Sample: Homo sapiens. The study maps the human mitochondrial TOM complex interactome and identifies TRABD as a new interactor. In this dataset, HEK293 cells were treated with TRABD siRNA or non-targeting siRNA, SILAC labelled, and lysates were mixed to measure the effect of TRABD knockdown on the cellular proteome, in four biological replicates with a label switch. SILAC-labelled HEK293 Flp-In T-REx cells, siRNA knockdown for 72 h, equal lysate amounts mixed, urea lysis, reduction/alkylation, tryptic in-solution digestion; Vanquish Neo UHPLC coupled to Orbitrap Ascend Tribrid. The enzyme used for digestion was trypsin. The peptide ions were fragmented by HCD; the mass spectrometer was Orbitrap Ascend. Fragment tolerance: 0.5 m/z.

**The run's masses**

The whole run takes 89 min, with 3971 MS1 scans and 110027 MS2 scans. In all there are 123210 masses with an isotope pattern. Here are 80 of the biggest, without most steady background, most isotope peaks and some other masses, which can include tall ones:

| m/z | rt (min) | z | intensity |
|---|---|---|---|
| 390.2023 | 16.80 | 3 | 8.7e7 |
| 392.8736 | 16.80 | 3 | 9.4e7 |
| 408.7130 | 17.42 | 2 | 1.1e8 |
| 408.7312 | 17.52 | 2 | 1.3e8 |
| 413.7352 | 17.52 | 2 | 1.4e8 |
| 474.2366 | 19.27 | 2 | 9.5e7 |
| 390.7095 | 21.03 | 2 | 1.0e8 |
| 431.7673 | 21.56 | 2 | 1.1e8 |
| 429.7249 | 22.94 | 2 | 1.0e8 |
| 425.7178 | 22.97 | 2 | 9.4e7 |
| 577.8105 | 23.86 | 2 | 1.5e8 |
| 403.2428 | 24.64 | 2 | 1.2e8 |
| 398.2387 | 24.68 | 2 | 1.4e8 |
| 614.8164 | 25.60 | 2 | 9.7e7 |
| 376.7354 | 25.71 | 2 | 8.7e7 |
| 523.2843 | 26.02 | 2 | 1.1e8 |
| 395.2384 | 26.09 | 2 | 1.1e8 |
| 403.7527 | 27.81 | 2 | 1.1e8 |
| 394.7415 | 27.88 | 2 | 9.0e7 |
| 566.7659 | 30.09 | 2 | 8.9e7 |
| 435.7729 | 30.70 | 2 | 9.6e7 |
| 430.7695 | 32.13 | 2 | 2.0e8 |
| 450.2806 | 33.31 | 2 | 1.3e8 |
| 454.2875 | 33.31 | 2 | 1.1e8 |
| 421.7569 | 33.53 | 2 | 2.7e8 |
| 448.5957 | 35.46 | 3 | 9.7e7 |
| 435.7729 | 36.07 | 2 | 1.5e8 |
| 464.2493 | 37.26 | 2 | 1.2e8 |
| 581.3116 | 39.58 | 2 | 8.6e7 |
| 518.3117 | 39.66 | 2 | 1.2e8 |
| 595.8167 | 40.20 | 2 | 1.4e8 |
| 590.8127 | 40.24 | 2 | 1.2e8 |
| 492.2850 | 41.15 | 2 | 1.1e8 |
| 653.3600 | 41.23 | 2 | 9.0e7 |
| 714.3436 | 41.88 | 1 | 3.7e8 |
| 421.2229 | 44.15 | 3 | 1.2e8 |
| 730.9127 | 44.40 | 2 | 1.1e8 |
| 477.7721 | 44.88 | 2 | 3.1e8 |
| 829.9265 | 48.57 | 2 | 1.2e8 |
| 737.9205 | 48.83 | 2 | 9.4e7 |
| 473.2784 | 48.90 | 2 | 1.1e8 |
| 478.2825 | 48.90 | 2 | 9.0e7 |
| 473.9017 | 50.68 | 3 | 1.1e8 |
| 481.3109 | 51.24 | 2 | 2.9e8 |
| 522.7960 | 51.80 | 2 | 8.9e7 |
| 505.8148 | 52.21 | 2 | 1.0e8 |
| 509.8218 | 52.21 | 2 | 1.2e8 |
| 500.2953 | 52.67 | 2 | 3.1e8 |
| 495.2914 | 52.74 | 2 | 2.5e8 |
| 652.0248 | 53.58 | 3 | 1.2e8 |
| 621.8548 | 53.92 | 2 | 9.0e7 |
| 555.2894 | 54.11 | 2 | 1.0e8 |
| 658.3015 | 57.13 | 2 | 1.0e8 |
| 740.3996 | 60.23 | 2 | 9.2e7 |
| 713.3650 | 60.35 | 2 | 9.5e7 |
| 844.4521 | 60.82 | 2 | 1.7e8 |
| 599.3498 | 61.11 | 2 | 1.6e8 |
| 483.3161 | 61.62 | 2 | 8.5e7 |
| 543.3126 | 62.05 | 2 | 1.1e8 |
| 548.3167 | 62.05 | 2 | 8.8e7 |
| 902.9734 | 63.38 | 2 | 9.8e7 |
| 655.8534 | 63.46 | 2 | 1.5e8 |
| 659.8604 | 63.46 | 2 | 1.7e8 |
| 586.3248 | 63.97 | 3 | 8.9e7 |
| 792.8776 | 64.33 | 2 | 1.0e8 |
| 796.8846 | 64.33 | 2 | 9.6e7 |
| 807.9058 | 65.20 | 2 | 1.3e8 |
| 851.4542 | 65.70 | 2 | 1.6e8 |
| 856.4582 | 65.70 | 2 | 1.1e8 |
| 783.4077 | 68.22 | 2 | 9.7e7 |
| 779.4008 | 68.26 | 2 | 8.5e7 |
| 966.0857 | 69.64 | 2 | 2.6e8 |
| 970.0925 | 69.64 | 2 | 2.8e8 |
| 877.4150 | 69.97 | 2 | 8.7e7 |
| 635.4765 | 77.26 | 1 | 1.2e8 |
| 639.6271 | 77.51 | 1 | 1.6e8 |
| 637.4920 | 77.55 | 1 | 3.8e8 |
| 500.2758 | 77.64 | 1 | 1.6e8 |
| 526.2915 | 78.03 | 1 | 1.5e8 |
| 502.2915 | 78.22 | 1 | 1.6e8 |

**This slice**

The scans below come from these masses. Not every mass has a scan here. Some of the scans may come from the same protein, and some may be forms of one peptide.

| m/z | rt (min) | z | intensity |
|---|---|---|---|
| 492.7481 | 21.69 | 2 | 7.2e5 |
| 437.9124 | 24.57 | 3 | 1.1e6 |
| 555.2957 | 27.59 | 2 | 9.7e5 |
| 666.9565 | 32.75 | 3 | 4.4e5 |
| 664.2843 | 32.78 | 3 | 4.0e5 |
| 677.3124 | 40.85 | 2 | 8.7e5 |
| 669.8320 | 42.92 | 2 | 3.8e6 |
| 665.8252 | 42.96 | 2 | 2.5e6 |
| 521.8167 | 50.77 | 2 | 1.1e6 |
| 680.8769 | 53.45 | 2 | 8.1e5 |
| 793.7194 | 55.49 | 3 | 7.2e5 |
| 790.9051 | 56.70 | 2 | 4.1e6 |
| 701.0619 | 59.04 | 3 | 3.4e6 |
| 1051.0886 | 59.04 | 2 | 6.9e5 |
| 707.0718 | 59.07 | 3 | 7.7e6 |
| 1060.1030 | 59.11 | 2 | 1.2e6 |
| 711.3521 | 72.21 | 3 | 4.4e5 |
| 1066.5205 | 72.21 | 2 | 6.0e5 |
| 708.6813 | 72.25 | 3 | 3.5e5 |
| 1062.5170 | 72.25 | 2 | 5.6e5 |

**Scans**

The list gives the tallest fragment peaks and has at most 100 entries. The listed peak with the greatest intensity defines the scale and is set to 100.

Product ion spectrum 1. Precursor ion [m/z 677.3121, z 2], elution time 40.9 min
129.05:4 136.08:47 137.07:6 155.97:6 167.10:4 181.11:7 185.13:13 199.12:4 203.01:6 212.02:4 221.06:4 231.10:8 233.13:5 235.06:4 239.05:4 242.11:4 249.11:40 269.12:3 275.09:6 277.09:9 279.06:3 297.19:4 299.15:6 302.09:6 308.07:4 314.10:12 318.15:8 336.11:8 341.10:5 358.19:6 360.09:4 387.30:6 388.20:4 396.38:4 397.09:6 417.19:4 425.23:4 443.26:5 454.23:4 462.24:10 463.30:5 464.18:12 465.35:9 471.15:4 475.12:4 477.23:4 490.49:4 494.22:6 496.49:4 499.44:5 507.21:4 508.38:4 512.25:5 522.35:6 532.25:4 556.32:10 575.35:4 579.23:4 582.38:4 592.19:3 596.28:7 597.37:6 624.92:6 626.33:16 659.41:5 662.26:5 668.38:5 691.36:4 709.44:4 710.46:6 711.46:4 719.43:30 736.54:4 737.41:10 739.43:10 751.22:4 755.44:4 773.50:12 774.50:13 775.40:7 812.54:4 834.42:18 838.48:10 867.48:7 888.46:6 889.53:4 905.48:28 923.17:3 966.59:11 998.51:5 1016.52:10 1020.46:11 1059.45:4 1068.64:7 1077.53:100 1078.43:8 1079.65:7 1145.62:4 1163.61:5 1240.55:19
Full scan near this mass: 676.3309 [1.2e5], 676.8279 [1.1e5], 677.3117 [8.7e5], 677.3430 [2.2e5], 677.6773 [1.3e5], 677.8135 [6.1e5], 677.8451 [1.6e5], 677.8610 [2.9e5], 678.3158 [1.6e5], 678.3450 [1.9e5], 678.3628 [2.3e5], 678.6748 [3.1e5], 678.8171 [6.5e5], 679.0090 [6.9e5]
Suggested sequence: LYGDADYLEER[+10.0083]
ID confidence: 99%
Runners-up: none in contention
Fragment ions:
m/z 136.08: Imm-Y
m/z 167.10: y1-H2O
m/z 185.13: y1
m/z 249.11: a2
m/z 277.09: b2
m/z 297.19: y2-NH3
m/z 314.10: y2
m/z 425.23: y3-H2O
m/z 443.26: y3
m/z 556.32: y4
m/z 719.43: y5
m/z 834.42: y6
m/z 888.46: y7-NH3
m/z 889.53: y7-NH3+i
m/z 905.48: y7
m/z 1020.46: y8
m/z 1059.45: y9-H2O
m/z 1077.53: y9
m/z 1078.43: y9+i
m/z 1240.55: y10

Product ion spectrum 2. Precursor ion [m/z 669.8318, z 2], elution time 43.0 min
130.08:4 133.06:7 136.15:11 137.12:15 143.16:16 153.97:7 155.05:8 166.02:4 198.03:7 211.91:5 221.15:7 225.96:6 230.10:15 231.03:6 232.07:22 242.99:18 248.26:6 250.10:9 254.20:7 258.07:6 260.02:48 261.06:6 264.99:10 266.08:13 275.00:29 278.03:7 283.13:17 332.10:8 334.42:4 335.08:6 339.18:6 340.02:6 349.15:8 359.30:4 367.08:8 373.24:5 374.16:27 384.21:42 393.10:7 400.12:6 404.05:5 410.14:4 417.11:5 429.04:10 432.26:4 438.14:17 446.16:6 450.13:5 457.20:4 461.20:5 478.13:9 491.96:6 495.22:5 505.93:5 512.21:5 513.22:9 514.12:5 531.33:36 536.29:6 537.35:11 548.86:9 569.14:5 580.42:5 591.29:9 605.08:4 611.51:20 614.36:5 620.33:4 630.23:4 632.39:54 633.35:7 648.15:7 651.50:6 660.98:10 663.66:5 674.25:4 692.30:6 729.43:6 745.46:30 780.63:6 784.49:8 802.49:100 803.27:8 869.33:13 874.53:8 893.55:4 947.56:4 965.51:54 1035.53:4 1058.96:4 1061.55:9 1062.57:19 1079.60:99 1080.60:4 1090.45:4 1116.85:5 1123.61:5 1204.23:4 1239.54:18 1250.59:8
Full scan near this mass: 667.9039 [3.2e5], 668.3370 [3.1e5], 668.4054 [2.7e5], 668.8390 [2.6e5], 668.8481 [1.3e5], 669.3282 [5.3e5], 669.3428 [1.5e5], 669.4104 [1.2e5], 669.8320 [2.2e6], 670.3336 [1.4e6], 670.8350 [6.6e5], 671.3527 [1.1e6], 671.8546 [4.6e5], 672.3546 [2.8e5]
Suggested sequence: VC[+57.0215]NYGLTFTQK[+8.0142]
ID confidence: 99%
Runners-up: none in contention
Fragment ions:
m/z 136.15: Imm-Y
m/z 137.12: y1-H2O
m/z 155.05: y1
m/z 232.07: a2
m/z 260.02: b2
m/z 266.08: y2-NH3
m/z 283.13: y2
m/z 373.24: y6²⁺
m/z 374.16: b3
m/z 384.21: y3
m/z 513.22: y4-H2O
m/z 531.33: y4
m/z 537.35: b4
m/z 611.51: y10-H2O²⁺
m/z 614.36: y5-H2O
m/z 620.33: y10²⁺
m/z 632.39: y5
m/z 633.35: y5+i
m/z 660.98: precursor-H2O²⁺
m/z 745.46: y6
m/z 784.49: y7-H2O
m/z 802.49: y7
m/z 947.56: y8-H2O
m/z 965.51: y8
m/z 1061.55: y9-H2O
m/z 1062.57: y9-NH3
m/z 1079.60: y9
m/z 1080.60: y9+i
m/z 1239.54: y10

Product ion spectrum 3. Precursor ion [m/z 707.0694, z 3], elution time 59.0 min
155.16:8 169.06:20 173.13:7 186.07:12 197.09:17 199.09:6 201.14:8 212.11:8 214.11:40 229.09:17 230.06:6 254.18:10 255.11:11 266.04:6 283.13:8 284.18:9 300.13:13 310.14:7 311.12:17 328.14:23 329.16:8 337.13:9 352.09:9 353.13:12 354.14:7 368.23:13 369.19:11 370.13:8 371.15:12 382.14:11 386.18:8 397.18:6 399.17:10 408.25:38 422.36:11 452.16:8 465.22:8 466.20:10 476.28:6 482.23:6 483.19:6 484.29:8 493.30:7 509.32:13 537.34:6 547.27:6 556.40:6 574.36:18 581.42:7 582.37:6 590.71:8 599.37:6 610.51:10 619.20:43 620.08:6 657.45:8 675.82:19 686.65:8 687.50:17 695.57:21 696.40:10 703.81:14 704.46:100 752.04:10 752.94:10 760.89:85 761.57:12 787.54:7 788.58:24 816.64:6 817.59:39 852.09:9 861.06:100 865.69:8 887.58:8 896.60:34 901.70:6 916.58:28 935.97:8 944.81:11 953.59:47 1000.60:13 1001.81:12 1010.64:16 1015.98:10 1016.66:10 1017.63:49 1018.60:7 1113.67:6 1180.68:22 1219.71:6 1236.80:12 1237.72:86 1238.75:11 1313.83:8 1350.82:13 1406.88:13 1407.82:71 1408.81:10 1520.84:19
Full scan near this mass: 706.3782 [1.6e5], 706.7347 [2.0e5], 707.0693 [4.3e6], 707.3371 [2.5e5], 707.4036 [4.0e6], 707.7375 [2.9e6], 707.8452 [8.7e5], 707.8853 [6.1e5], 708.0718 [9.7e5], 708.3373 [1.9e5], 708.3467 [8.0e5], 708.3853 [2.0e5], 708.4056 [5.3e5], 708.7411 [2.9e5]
Suggested sequence: VNNASLIGLGYTQTLR[+10.0083]PGVK[+8.0142]
ID confidence: 99%
Runners-up: none in contention
Fragment ions:
m/z 155.16: y1
m/z 186.07: a2
m/z 197.09: b2-NH3
m/z 214.11: b2
m/z 254.18: y2
m/z 300.13: a3
m/z 310.14: b3-H2O
m/z 311.12: y3 or b3-NH3
m/z 328.14: b3
m/z 382.14: b4-NH3
m/z 399.17: b4
m/z 408.25: y4
m/z 509.32: y9²⁺
m/z 556.40: y5-H2O
m/z 574.36: y5
m/z 590.71: y10²⁺
m/z 599.37: b6
m/z 610.51: y11-H2O²⁺
m/z 619.20: y11²⁺
m/z 657.45: b13-H2O²⁺
m/z 675.82: y12²⁺
m/z 687.50: y6
m/z 695.57: y13-H2O²⁺
m/z 704.46: y13²⁺
m/z 752.04: y14-H2O²⁺
m/z 760.89: y14²⁺
m/z 788.58: y7
m/z 817.59: y15²⁺
m/z 852.09: y16-H2O²⁺
m/z 861.06: y16²⁺
m/z 887.58: y17-H2O²⁺
m/z 896.60: y17²⁺
m/z 916.58: y8
m/z 953.59: y18²⁺
m/z 1000.60: y9-NH3
m/z 1010.64: y19²⁺
m/z 1017.63: y9
m/z 1018.60: y9+i
m/z 1180.68: y10
m/z 1219.71: y11-H2O
m/z 1237.72: y11
m/z 1238.75: y11+i
m/z 1350.82: y12
m/z 1407.82: y13
m/z 1408.81: y13+i
m/z 1520.84: y14

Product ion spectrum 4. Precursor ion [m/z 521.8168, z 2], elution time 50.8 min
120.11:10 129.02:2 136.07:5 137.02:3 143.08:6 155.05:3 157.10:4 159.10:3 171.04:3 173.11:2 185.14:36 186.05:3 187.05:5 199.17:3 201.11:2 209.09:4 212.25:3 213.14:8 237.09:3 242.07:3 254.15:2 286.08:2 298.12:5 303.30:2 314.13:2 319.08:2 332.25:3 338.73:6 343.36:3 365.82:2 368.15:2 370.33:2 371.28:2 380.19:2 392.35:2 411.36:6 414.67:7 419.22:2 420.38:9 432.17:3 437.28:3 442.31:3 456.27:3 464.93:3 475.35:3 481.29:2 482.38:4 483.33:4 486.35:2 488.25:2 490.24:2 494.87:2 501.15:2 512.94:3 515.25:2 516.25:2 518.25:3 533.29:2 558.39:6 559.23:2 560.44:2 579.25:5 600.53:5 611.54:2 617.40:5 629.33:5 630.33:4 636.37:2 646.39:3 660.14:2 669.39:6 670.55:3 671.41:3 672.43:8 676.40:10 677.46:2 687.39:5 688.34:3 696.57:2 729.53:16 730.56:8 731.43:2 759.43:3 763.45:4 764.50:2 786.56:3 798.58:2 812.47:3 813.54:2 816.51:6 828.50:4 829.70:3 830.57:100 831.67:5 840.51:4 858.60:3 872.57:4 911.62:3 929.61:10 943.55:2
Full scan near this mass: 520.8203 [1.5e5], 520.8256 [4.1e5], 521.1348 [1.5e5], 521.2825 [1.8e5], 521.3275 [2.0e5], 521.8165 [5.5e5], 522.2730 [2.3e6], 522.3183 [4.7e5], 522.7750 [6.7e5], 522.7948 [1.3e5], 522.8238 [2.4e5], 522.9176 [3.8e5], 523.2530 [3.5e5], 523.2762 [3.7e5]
Suggested sequence: IVTGNFILR[+10.0083]
ID confidence: 99%
Runners-up: none in contention
Fragment ions:
m/z 120.11: Imm-F
m/z 185.14: y1
m/z 213.14: b2
m/z 314.13: b3
m/z 411.36: y3
m/z 558.39: y4
m/z 559.23: y4+i
m/z 672.43: y5
m/z 729.53: y6
m/z 730.56: y6+i
m/z 812.47: y7-H2O
m/z 830.57: y7
m/z 831.67: y7+i
m/z 840.51: b8-H2O
m/z 858.60: b8
m/z 929.61: y8

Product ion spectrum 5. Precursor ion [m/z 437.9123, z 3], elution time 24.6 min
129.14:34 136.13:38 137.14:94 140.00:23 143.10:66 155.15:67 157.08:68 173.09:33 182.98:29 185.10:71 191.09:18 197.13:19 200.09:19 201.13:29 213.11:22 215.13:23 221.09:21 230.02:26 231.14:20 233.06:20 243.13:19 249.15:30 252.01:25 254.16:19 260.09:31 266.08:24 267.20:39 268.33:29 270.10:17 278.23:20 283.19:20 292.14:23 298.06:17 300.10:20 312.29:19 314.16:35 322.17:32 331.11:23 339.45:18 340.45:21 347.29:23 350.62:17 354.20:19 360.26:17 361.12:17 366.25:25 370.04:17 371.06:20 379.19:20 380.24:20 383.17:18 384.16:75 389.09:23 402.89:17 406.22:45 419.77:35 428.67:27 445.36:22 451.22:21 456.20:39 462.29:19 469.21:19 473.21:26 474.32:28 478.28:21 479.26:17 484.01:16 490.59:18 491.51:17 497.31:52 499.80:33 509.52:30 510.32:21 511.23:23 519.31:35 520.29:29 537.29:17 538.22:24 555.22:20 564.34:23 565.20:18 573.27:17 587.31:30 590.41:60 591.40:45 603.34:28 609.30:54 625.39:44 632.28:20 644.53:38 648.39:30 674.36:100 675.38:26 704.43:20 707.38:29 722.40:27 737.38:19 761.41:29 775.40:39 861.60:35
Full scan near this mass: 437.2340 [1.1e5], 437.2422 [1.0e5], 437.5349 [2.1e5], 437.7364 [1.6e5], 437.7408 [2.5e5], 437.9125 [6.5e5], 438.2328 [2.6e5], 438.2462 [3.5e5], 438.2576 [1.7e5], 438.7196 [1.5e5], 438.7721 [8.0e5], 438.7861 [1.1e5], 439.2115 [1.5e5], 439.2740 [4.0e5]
Suggested sequence: ALEHSALAINHK[+8.0142]
ID confidence: 99%
Runners-up: none in contention
Fragment ions:
m/z 137.14: y1-H2O
m/z 155.15: y1
m/z 157.08: a2
m/z 185.10: b2
m/z 292.14: y2
m/z 314.16: b3
m/z 406.22: y3
m/z 451.22: b4
m/z 499.80: y9²⁺
m/z 519.31: y4
m/z 538.22: b5
m/z 564.34: y10²⁺
m/z 590.41: y5
m/z 609.30: b6
m/z 722.40: b7
m/z 861.60: y8

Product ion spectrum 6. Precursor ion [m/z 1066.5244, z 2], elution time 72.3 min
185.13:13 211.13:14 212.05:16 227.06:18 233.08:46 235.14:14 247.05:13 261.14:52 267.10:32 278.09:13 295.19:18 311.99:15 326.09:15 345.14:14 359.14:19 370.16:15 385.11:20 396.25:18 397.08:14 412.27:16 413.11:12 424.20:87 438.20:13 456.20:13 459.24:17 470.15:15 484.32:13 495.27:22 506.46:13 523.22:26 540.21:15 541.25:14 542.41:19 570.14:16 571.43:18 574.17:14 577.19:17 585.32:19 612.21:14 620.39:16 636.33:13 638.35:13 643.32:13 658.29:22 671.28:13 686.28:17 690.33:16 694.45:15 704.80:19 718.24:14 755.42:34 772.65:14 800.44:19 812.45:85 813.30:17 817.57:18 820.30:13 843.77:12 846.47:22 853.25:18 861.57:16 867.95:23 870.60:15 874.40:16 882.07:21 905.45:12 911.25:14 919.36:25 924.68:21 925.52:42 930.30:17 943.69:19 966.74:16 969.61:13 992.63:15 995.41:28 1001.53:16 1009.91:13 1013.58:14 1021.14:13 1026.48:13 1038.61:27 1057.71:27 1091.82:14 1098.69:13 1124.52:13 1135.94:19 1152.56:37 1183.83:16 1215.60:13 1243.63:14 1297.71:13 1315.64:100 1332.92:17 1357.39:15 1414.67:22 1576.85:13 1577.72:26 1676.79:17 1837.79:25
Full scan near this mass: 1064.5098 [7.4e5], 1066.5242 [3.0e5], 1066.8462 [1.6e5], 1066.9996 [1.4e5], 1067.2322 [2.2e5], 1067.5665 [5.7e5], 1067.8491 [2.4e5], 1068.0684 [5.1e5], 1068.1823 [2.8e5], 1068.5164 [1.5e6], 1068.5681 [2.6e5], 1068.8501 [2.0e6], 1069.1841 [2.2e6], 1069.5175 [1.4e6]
Suggested sequence: FFPYYVYNIIGGLDEEGK[+8.0142]
ID confidence: 99%
Runners-up: none in contention
Fragment ions:
m/z 212.05: y2
m/z 267.10: a2
m/z 295.19: b2
m/z 470.15: y4
m/z 585.32: y5
m/z 658.29: y12²⁺
m/z 690.33: a5
m/z 718.24: b5
m/z 755.42: y7
m/z 812.45: y8
m/z 813.30: y8+i
m/z 817.57: b6
m/z 925.52: y9
m/z 1038.61: y10
m/z 1057.71: precursor-H2O²⁺
m/z 1152.56: y11
m/z 1315.64: y12
m/z 1414.67: y13
m/z 1577.72: y14
m/z 1837.79: y16

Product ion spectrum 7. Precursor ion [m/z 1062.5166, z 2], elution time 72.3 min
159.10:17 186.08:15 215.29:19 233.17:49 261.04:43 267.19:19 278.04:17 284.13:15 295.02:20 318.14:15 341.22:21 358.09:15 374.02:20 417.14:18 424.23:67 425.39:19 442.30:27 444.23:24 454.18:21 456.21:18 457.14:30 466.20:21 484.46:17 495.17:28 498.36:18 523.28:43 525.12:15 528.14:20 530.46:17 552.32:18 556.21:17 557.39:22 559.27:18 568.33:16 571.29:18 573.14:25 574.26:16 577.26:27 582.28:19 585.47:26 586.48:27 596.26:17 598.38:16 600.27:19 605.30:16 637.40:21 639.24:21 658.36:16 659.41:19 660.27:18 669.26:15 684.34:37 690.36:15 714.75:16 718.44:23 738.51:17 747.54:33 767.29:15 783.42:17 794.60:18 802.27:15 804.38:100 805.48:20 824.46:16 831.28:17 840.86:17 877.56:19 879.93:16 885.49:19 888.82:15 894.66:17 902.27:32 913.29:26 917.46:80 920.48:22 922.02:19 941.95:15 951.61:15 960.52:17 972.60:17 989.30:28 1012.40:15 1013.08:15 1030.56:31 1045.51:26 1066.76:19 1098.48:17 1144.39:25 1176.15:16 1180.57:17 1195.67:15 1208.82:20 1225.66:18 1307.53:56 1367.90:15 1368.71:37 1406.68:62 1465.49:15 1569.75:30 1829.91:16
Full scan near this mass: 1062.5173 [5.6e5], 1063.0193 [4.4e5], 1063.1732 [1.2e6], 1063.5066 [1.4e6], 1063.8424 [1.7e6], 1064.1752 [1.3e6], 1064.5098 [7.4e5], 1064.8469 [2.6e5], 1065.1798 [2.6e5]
Compared with scan 6, this peptide measures about 8.02 Da lighter. Recurring here: that scan's b2 and b5. Shifted by that mass: scan 6's y5 to 577.26, y7 to 747.54, y8 to 804.38, y9 to 917.46, y10 to 1030.56.
Suggested sequence: FFPYYVYNIIGGLDEEGK
ID confidence: 99%
Runners-up: none in contention
Fragment ions:
m/z 186.08: y2-H2O
m/z 267.19: a2
m/z 295.02: b2
m/z 444.23: y4-H2O
m/z 559.27: y5-H2O
m/z 577.26: y5
m/z 690.36: y6
m/z 718.44: b5
m/z 747.54: y7
m/z 804.38: y8
m/z 805.48: y8+i
m/z 917.46: y9
m/z 1030.56: y10
m/z 1307.53: y12
m/z 1406.68: y13
m/z 1569.75: y14
m/z 1829.91: y16

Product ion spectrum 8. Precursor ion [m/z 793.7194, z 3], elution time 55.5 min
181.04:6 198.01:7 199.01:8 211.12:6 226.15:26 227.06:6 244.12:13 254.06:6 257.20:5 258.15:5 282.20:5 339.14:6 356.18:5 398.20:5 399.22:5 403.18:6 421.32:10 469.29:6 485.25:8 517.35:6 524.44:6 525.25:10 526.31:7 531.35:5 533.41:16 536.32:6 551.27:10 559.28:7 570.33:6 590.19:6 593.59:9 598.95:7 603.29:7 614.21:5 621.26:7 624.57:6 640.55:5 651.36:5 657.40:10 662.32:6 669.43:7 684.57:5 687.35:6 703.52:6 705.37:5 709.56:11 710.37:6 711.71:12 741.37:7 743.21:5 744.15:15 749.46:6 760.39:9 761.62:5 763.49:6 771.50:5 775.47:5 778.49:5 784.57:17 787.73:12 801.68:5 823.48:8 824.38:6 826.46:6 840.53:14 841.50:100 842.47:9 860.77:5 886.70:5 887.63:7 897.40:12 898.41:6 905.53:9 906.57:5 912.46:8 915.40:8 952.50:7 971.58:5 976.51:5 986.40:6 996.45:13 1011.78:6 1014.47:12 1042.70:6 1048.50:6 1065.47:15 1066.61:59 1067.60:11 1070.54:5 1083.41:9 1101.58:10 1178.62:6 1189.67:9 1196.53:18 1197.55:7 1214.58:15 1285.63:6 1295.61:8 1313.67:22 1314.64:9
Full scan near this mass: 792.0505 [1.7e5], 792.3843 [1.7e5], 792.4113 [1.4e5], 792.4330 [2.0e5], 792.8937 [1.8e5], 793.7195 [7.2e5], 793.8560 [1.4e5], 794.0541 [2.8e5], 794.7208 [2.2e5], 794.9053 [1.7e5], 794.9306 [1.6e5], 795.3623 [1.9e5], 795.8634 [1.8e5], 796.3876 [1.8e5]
Suggested sequence: ENFC[+57.0215]NIHVSLVPQPSSTGEQK[+8.0142]
ID confidence: 99%
Runners-up: none in contention
Fragment ions:
m/z 226.15: b2-H2O
m/z 244.12: b2
m/z 421.32: y8²⁺
m/z 469.29: y4
m/z 551.27: b4
m/z 570.33: y5
m/z 657.40: y6
m/z 760.39: b6-H2O
m/z 778.49: b6
m/z 787.73: precursor-H2O³⁺
m/z 823.48: y8-H2O
m/z 841.50: y8
m/z 842.47: y8+i
m/z 897.40: b7-H2O
m/z 905.53: b16²⁺
m/z 915.40: b7
m/z 952.50: y9-NH3
m/z 996.45: b8-H2O
m/z 1014.47: b8
m/z 1066.61: y10
m/z 1067.60: y10+i
m/z 1101.58: b9
m/z 1214.58: b10
m/z 1313.67: b11
m/z 1314.64: b11+i

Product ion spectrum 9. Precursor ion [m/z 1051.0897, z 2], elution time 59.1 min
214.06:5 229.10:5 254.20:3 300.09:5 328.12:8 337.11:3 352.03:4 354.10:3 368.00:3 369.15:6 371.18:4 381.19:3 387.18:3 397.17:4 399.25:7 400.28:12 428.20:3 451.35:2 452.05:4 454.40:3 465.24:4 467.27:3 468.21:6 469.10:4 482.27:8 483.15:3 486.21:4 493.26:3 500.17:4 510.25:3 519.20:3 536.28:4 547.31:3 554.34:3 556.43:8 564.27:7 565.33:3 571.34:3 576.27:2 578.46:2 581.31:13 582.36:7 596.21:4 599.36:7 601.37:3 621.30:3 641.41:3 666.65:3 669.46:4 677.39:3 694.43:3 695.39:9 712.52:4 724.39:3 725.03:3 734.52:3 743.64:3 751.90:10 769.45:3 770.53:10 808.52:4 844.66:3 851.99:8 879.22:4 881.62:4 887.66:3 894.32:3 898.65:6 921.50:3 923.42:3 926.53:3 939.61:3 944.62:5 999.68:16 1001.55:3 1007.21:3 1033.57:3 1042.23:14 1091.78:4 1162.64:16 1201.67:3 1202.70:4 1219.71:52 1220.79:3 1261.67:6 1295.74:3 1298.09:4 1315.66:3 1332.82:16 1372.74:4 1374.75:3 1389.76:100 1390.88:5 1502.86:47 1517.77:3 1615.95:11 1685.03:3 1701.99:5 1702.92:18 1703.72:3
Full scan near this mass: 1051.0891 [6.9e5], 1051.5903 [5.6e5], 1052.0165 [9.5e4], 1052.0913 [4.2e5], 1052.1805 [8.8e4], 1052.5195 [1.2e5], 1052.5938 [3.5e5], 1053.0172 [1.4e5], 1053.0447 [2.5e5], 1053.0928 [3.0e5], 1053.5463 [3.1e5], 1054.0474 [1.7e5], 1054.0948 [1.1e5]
Against scan 3, the neutral mass is about 18.02 Da lighter. The peaks in common include that scan's b2, b3, b4 and b6. Shifted by that mass: scan 3's y5 to 556.43, y6 to 669.46, y7 to 770.53, y8 to 898.65, y9 to 999.68.
Suggested sequence: VNNASLIGLGYTQTLRPGVK
ID confidence: 99%
Runners-up: none in contention
Fragment ions:
m/z 214.06: b2
m/z 328.12: b3
m/z 371.18: a4
m/z 381.19: b4-H2O
m/z 399.25: b4
m/z 400.28: y4
m/z 468.21: b5-H2O
m/z 486.21: b5
m/z 556.43: y5
m/z 571.34: a6
m/z 581.31: b6-H2O
m/z 599.36: b6
m/z 669.46: y6
m/z 694.43: b7-H2O
m/z 695.39: b7-NH3
m/z 712.52: b7
m/z 751.90: y14²⁺
m/z 769.45: b8
m/z 770.53: y7
m/z 808.52: y15²⁺
m/z 881.62: y8-NH3
m/z 898.65: y8
m/z 921.50: b10-H2O
m/z 939.61: b10
m/z 999.68: y9
m/z 1001.55: y19²⁺
m/z 1042.23: precursor-H2O²⁺
m/z 1162.64: y10
m/z 1201.67: y11-H2O
m/z 1202.70: y11-NH3
m/z 1219.71: y11
m/z 1220.79: y11+i
m/z 1332.82: y12
m/z 1372.74: y13-NH3
m/z 1389.76: y13
m/z 1390.88: y13+i
m/z 1502.86: y14
m/z 1615.95: y15
m/z 1701.99: b16
m/z 1702.92: y16

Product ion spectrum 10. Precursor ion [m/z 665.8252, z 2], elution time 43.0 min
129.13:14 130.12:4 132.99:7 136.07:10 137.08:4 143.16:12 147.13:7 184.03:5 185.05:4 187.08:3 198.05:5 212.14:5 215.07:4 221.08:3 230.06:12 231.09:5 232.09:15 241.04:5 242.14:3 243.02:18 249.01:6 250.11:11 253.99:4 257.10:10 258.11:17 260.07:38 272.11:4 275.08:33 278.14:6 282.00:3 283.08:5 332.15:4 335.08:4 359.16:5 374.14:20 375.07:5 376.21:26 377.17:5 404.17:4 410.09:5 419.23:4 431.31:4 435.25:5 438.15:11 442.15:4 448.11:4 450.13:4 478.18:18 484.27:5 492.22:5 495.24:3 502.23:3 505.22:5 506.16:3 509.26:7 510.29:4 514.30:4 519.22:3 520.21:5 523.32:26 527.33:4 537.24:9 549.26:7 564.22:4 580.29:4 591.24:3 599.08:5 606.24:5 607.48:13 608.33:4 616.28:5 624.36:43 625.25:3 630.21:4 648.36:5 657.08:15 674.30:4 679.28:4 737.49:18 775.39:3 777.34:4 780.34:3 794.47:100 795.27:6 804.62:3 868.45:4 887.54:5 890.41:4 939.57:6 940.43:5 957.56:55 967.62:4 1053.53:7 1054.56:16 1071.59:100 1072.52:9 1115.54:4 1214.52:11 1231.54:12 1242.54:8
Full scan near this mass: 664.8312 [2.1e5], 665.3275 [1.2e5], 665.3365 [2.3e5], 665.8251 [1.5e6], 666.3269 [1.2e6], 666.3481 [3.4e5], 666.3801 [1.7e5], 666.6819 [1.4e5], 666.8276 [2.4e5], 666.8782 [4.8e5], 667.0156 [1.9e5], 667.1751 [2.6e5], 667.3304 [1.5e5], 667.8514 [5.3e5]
Relative to scan 2, the neutral mass is about 8.01 Da lighter. The peaks in common include that scan's b2, b3 and b4. Moved by the same mass: scan 2's y1 to 147.13, y2 to 275.08, y3 to 376.21, y4 to 523.32, y5 to 624.36.
Suggested sequence: VC[+57.0215]NYGLTFTQK
ID confidence: 99%
Runners-up: none in contention
Fragment ions:
m/z 129.13: y1-H2O
m/z 136.07: Imm-Y
m/z 147.13: y1
m/z 232.09: a2
m/z 257.10: y2-H2O
m/z 258.11: y2-NH3
m/z 260.07: b2
m/z 275.08: y2
m/z 359.16: y3-NH3
m/z 374.14: b3
m/z 375.07: b3+i
m/z 376.21: y3
m/z 377.17: y3+i
m/z 509.26: a4
m/z 519.22: b4-H2O
m/z 520.21: b4-NH3
m/z 523.32: y4
m/z 537.24: b4
m/z 607.48: y10-H2O²⁺ or y5-NH3
m/z 624.36: y5
m/z 625.25: y5+i
m/z 657.08: precursor-H2O²⁺
m/z 737.49: y6
m/z 780.34: a7
m/z 794.47: y7
m/z 939.57: y8-H2O
m/z 957.56: y8
m/z 1053.53: y9-H2O
m/z 1054.56: y9-NH3
m/z 1071.59: y9
m/z 1072.52: y9+i
m/z 1214.52: y10-NH3
m/z 1231.54: y10

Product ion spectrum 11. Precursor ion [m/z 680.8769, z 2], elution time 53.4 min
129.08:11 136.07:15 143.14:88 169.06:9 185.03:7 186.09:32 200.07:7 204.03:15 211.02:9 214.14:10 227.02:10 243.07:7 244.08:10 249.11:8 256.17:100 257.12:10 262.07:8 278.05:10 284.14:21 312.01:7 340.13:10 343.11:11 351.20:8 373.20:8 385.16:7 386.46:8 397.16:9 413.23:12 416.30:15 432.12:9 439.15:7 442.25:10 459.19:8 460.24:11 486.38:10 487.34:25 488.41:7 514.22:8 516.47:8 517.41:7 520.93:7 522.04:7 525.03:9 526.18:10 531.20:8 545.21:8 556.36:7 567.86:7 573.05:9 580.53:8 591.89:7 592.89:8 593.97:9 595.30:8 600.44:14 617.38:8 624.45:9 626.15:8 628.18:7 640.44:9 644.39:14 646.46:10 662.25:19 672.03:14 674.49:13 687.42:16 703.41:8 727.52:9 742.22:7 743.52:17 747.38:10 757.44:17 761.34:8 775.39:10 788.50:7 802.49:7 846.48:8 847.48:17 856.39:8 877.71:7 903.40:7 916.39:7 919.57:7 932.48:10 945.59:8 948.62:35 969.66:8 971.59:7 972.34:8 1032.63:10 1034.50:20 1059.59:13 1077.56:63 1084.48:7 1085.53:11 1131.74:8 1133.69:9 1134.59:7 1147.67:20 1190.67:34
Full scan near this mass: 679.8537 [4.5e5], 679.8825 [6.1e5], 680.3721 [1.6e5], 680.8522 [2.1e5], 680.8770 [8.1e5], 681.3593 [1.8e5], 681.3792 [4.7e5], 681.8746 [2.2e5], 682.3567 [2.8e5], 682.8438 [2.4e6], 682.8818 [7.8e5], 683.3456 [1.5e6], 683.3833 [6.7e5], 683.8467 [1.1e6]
Suggested sequence: [+57.0215]-LLETC[+57.0215]SIALVGK
ID confidence: 70%
Runners-up: none in contention
Fragment ions:
m/z 129.08: y1-H2O
m/z 143.14: a1
m/z 186.09: y2-H2O
m/z 204.03: y2
m/z 256.17: a2
m/z 284.14: b2
m/z 385.16: a3
m/z 413.23: b3
m/z 416.30: y4
m/z 486.38: a4
m/z 487.34: y5
m/z 488.41: y5+i
m/z 514.22: b4
m/z 600.44: y6
m/z 672.03: precursor-H2O²⁺
m/z 687.42: y7
m/z 761.34: b6
m/z 846.48: a7
m/z 847.48: y8
m/z 856.39: b7-H2O
m/z 945.59: b8
m/z 948.62: y9
m/z 1059.59: y10-H2O
m/z 1077.56: y10
m/z 1190.67: y11

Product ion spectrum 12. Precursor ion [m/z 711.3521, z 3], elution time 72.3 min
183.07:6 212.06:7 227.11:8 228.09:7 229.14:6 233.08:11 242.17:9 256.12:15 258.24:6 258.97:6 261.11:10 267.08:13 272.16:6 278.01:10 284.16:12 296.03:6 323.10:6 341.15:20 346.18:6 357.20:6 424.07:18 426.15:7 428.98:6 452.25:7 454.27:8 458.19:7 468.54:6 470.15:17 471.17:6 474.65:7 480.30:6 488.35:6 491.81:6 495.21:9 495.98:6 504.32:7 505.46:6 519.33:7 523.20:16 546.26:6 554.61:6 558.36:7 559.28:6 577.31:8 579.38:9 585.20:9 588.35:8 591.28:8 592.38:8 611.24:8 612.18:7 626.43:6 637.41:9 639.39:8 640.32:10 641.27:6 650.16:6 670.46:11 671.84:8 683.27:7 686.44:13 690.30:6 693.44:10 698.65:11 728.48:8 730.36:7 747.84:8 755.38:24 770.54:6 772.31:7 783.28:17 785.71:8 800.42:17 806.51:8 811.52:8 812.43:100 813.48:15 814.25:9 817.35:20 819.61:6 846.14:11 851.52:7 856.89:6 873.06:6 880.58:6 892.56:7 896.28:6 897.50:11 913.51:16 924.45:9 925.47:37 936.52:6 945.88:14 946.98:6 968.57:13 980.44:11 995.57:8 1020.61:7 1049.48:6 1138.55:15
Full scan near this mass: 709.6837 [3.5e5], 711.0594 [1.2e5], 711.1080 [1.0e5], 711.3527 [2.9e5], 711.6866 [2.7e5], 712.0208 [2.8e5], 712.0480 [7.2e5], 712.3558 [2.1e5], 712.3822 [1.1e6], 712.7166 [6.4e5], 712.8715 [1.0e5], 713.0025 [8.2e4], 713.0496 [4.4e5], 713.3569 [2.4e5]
The same neutral mass as scan 6, at another charge and at about the same time. Recurring here: that scan's b6, y2, y4, y5, y7, y8 and y9.
Suggested sequence: FFPYYVYNIIGGLDEEGK[+8.0142]
ID confidence: 99%
Runners-up: none in contention
Fragment ions:
m/z 212.06: y2
m/z 267.08: a2
m/z 341.15: y3
m/z 452.25: y4-H2O
m/z 454.27: y9-H2O²⁺
m/z 470.15: y4
m/z 471.17: y4+i
m/z 585.20: y5
m/z 755.38: y7
m/z 812.43: y8
m/z 813.48: y8+i
m/z 817.35: b6
m/z 925.47: y9
m/z 980.44: b7

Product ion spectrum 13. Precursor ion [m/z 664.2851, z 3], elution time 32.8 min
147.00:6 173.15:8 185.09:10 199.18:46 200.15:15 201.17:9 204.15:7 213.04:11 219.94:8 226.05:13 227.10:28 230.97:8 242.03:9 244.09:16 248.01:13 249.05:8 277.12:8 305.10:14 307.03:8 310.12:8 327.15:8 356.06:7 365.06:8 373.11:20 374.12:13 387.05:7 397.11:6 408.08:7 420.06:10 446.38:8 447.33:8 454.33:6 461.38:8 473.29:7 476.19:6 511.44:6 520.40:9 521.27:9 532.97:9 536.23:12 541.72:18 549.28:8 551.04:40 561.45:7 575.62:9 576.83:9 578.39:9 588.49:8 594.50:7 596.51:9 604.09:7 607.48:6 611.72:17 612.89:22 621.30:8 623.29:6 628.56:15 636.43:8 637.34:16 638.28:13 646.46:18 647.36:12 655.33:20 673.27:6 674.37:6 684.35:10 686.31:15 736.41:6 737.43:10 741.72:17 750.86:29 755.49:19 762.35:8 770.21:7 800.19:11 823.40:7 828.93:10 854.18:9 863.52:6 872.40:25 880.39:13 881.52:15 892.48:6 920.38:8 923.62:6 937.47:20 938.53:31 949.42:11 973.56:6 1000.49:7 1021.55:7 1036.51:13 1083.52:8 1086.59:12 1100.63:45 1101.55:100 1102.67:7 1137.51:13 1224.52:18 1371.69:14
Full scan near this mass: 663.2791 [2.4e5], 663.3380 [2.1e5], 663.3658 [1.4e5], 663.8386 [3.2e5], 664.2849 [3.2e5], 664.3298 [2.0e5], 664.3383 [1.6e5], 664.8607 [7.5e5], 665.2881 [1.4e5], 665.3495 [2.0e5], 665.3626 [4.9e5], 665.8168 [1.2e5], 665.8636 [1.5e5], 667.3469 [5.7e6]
Suggested sequence: SC[+57.0215]SGVEFSTSGHAYTDTGK
ID confidence: 99%
Runners-up: none in contention
Fragment ions:
m/z 147.00: y1
m/z 204.15: y2
m/z 219.94: a2
m/z 248.01: b2
m/z 305.10: y3
m/z 307.03: a3
m/z 420.06: y4
m/z 473.29: b5-H2O
m/z 612.89: y12²⁺
m/z 684.35: y6
m/z 686.31: y13²⁺
m/z 750.86: y14²⁺
m/z 755.49: y7
m/z 828.93: y16²⁺
m/z 854.18: b8
m/z 863.52: y17-H2O²⁺
m/z 872.40: y17²⁺
m/z 892.48: y8
m/z 949.42: y9
m/z 1036.51: y10
m/z 1137.51: y11
m/z 1224.52: y12
m/z 1371.69: y13

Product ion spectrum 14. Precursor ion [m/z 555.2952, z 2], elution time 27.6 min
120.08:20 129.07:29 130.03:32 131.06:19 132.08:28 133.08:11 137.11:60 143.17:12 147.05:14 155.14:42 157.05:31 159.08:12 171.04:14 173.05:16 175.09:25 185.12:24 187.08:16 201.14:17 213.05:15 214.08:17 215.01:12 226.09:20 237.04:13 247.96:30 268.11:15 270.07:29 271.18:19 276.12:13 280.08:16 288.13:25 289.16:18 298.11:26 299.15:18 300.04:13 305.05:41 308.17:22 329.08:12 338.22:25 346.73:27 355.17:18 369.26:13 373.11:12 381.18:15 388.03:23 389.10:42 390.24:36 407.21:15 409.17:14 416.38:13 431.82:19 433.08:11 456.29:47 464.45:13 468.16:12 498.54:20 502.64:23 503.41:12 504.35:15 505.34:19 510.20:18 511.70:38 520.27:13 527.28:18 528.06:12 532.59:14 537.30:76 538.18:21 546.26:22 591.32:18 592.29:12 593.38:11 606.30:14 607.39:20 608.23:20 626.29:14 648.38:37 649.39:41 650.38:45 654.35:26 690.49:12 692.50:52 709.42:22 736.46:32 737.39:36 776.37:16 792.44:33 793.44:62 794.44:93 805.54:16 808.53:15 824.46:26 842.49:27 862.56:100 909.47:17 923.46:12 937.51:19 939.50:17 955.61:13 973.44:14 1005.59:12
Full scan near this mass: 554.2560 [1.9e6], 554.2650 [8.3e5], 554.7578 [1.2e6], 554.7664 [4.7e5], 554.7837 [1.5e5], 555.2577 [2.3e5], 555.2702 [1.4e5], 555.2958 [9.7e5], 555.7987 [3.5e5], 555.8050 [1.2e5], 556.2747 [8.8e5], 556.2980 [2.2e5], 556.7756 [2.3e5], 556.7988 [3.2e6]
Suggested sequence: SC[+57.0215]GLHVTSIK[+8.0142]
ID confidence: 99%
Runners-up: none in contention
Fragment ions:
m/z 137.11: y1-H2O
m/z 155.14: y1
m/z 247.96: b2
m/z 268.11: y2
m/z 305.05: b3
m/z 346.73: y6²⁺
m/z 355.17: y3
m/z 456.29: y4
m/z 511.70: y9²⁺
m/z 546.26: precursor-H2O²⁺
m/z 654.35: b6
m/z 692.50: y6
m/z 737.39: b7-H2O
m/z 805.54: y7
m/z 862.56: y8

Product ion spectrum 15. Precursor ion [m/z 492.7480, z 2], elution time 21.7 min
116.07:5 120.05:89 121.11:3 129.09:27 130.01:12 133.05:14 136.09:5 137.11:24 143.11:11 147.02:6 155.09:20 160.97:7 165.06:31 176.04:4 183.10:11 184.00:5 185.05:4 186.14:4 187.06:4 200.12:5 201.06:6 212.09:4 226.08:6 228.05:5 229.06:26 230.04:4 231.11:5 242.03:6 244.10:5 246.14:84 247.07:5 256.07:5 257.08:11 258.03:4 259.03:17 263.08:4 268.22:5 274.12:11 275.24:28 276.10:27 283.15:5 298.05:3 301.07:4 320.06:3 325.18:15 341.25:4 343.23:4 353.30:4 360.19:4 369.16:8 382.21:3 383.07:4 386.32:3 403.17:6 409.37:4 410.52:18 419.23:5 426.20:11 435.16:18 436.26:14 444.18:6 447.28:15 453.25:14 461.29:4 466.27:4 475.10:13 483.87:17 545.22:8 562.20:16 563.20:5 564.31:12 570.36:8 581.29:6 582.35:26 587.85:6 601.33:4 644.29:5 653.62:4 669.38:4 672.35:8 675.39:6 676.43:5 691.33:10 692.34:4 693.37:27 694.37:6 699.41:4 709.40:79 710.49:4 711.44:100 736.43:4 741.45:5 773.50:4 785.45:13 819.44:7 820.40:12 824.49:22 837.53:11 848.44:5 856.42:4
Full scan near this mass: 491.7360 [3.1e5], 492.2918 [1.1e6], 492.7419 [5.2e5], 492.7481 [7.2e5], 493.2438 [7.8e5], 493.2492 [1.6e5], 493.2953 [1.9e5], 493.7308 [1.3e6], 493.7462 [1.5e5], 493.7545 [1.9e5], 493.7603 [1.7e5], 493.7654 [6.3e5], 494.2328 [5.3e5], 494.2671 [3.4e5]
Suggested sequence: C[+57.0215]LEEQGLK[+8.0142]
ID confidence: 99%
Runners-up: none in contention
Fragment ions:
m/z 133.05: a1
m/z 137.11: y1-H2O
m/z 155.09: y1
m/z 246.14: a2
m/z 256.07: b2-H2O
m/z 268.22: y2
m/z 274.12: b2
m/z 325.18: y3
m/z 403.17: b3
m/z 453.25: y4
m/z 483.87: precursor-H2O²⁺
m/z 564.31: y5-H2O
m/z 582.35: y5
m/z 693.37: y6-H2O
m/z 711.44: y6
m/z 824.49: y7

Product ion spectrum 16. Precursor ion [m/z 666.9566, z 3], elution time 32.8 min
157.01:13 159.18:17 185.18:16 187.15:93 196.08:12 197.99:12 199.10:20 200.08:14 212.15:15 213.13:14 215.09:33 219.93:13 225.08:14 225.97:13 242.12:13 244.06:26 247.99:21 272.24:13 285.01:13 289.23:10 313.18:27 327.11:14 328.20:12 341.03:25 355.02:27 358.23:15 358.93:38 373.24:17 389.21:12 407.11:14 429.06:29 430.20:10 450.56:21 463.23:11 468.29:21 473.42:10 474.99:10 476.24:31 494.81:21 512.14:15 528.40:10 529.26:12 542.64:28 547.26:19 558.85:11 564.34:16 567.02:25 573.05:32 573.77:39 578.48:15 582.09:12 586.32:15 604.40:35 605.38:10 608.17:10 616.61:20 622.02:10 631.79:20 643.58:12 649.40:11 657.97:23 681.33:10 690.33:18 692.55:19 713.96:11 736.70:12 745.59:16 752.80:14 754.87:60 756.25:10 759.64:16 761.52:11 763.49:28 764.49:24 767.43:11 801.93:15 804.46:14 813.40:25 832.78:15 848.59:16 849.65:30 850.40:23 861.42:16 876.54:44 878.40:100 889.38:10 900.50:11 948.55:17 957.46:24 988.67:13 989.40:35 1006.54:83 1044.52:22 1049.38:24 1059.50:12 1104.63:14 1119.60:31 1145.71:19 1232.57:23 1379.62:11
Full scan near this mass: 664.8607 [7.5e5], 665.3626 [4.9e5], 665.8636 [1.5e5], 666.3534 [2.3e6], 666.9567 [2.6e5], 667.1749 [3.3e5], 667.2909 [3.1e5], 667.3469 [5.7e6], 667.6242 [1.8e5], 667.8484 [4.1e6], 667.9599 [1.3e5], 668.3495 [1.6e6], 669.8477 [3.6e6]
Relative to scan 13, the neutral mass is about 8.01 Da heavier. The peaks in common include scan 13's b2. Moved by the same mass: scan 13's y2 to 212.15, y3 to 313.18, y7 to 763.49, y8 to 900.50, y9 to 957.46.
Suggested sequence: SC[+57.0215]SGVEFSTSGHAYTDTGK[+8.0142]
ID confidence: 99%
Runners-up: none in contention
Fragment ions:
m/z 212.15: y2
m/z 215.09: y4²⁺
m/z 247.99: b2
m/z 313.18: y3
m/z 529.26: y5
m/z 573.77: y11²⁺
m/z 690.33: y13²⁺
m/z 754.87: y14²⁺
m/z 763.49: y7
m/z 767.43: b7
m/z 804.46: y15²⁺
m/z 876.54: y17²⁺
m/z 900.50: y8
m/z 957.46: y9
m/z 1044.52: y10
m/z 1145.71: y11
m/z 1232.57: y12
m/z 1379.62: y13

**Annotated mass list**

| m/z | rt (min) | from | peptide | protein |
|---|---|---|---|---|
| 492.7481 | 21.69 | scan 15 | C[+57.0215]LEEQGLK[+8.0142] | CTPS1 |
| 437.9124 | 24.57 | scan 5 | ALEHSALAINHK[+8.0142] | CTPS1 (or a close relative) |
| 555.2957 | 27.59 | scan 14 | SC[+57.0215]GLHVTSIK[+8.0142] | CTPS1 |
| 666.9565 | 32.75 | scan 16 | SC[+57.0215]SGVEFSTSGHAYTDTGK[+8.0142] | VDAC3 |
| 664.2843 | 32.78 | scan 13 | SC[+57.0215]SGVEFSTSGHAYTDTGK | VDAC3 |
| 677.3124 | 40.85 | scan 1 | LYGDADYLEER[+10.0083] | CTPS1 |
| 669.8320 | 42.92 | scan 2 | VC[+57.0215]NYGLTFTQK[+8.0142] | VDAC3 |
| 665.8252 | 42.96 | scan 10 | VC[+57.0215]NYGLTFTQK | VDAC3 |
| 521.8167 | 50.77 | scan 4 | IVTGNFILR[+10.0083] | FBXO22 |
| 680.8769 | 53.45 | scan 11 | [+57.0215]-LLETC[+57.0215]SIALVGK (uncertain) | CTPS1, if the peptide is right |
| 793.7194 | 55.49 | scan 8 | ENFC[+57.0215]NIHVSLVPQPSSTGEQK[+8.0142] | CTPS1 |
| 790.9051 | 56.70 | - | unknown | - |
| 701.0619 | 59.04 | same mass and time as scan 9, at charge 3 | VNNASLIGLGYTQTLRPGVK | VDAC3 |
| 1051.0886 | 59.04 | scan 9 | VNNASLIGLGYTQTLRPGVK | VDAC3 |
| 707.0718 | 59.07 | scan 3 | VNNASLIGLGYTQTLR[+10.0083]PGVK[+8.0142] | VDAC3 |
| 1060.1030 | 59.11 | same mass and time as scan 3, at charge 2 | VNNASLIGLGYTQTLR[+10.0083]PGVK[+8.0142] | VDAC3 |
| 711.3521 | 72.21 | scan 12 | FFPYYVYNIIGGLDEEGK[+8.0142] | PSMB1 |
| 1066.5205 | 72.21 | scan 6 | FFPYYVYNIIGGLDEEGK[+8.0142] | PSMB1 |
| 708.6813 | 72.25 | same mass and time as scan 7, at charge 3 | FFPYYVYNIIGGLDEEGK | PSMB1 |
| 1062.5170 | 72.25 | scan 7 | FFPYYVYNIIGGLDEEGK | PSMB1 |

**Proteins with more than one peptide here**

- Scans 1, 5, 8, 14 and 15: 5 peptides of CTP synthase 1 (CTPS1, P17812). These scans cover residues 29-38, 173-193, 320-331, 467-477 and 491-498 of its 591 residues. 1 of the peptides could also come from a close relative. Scan 11 may belong here too.
- Scans 2, 3, 9, 10, 13 and 16: 3 peptides of Non-selective voltage-gated ion channel VDAC3 (VDAC3, Q9Y277). These scans cover residues 35-53, 64-74 and 237-256 of its 283 residues.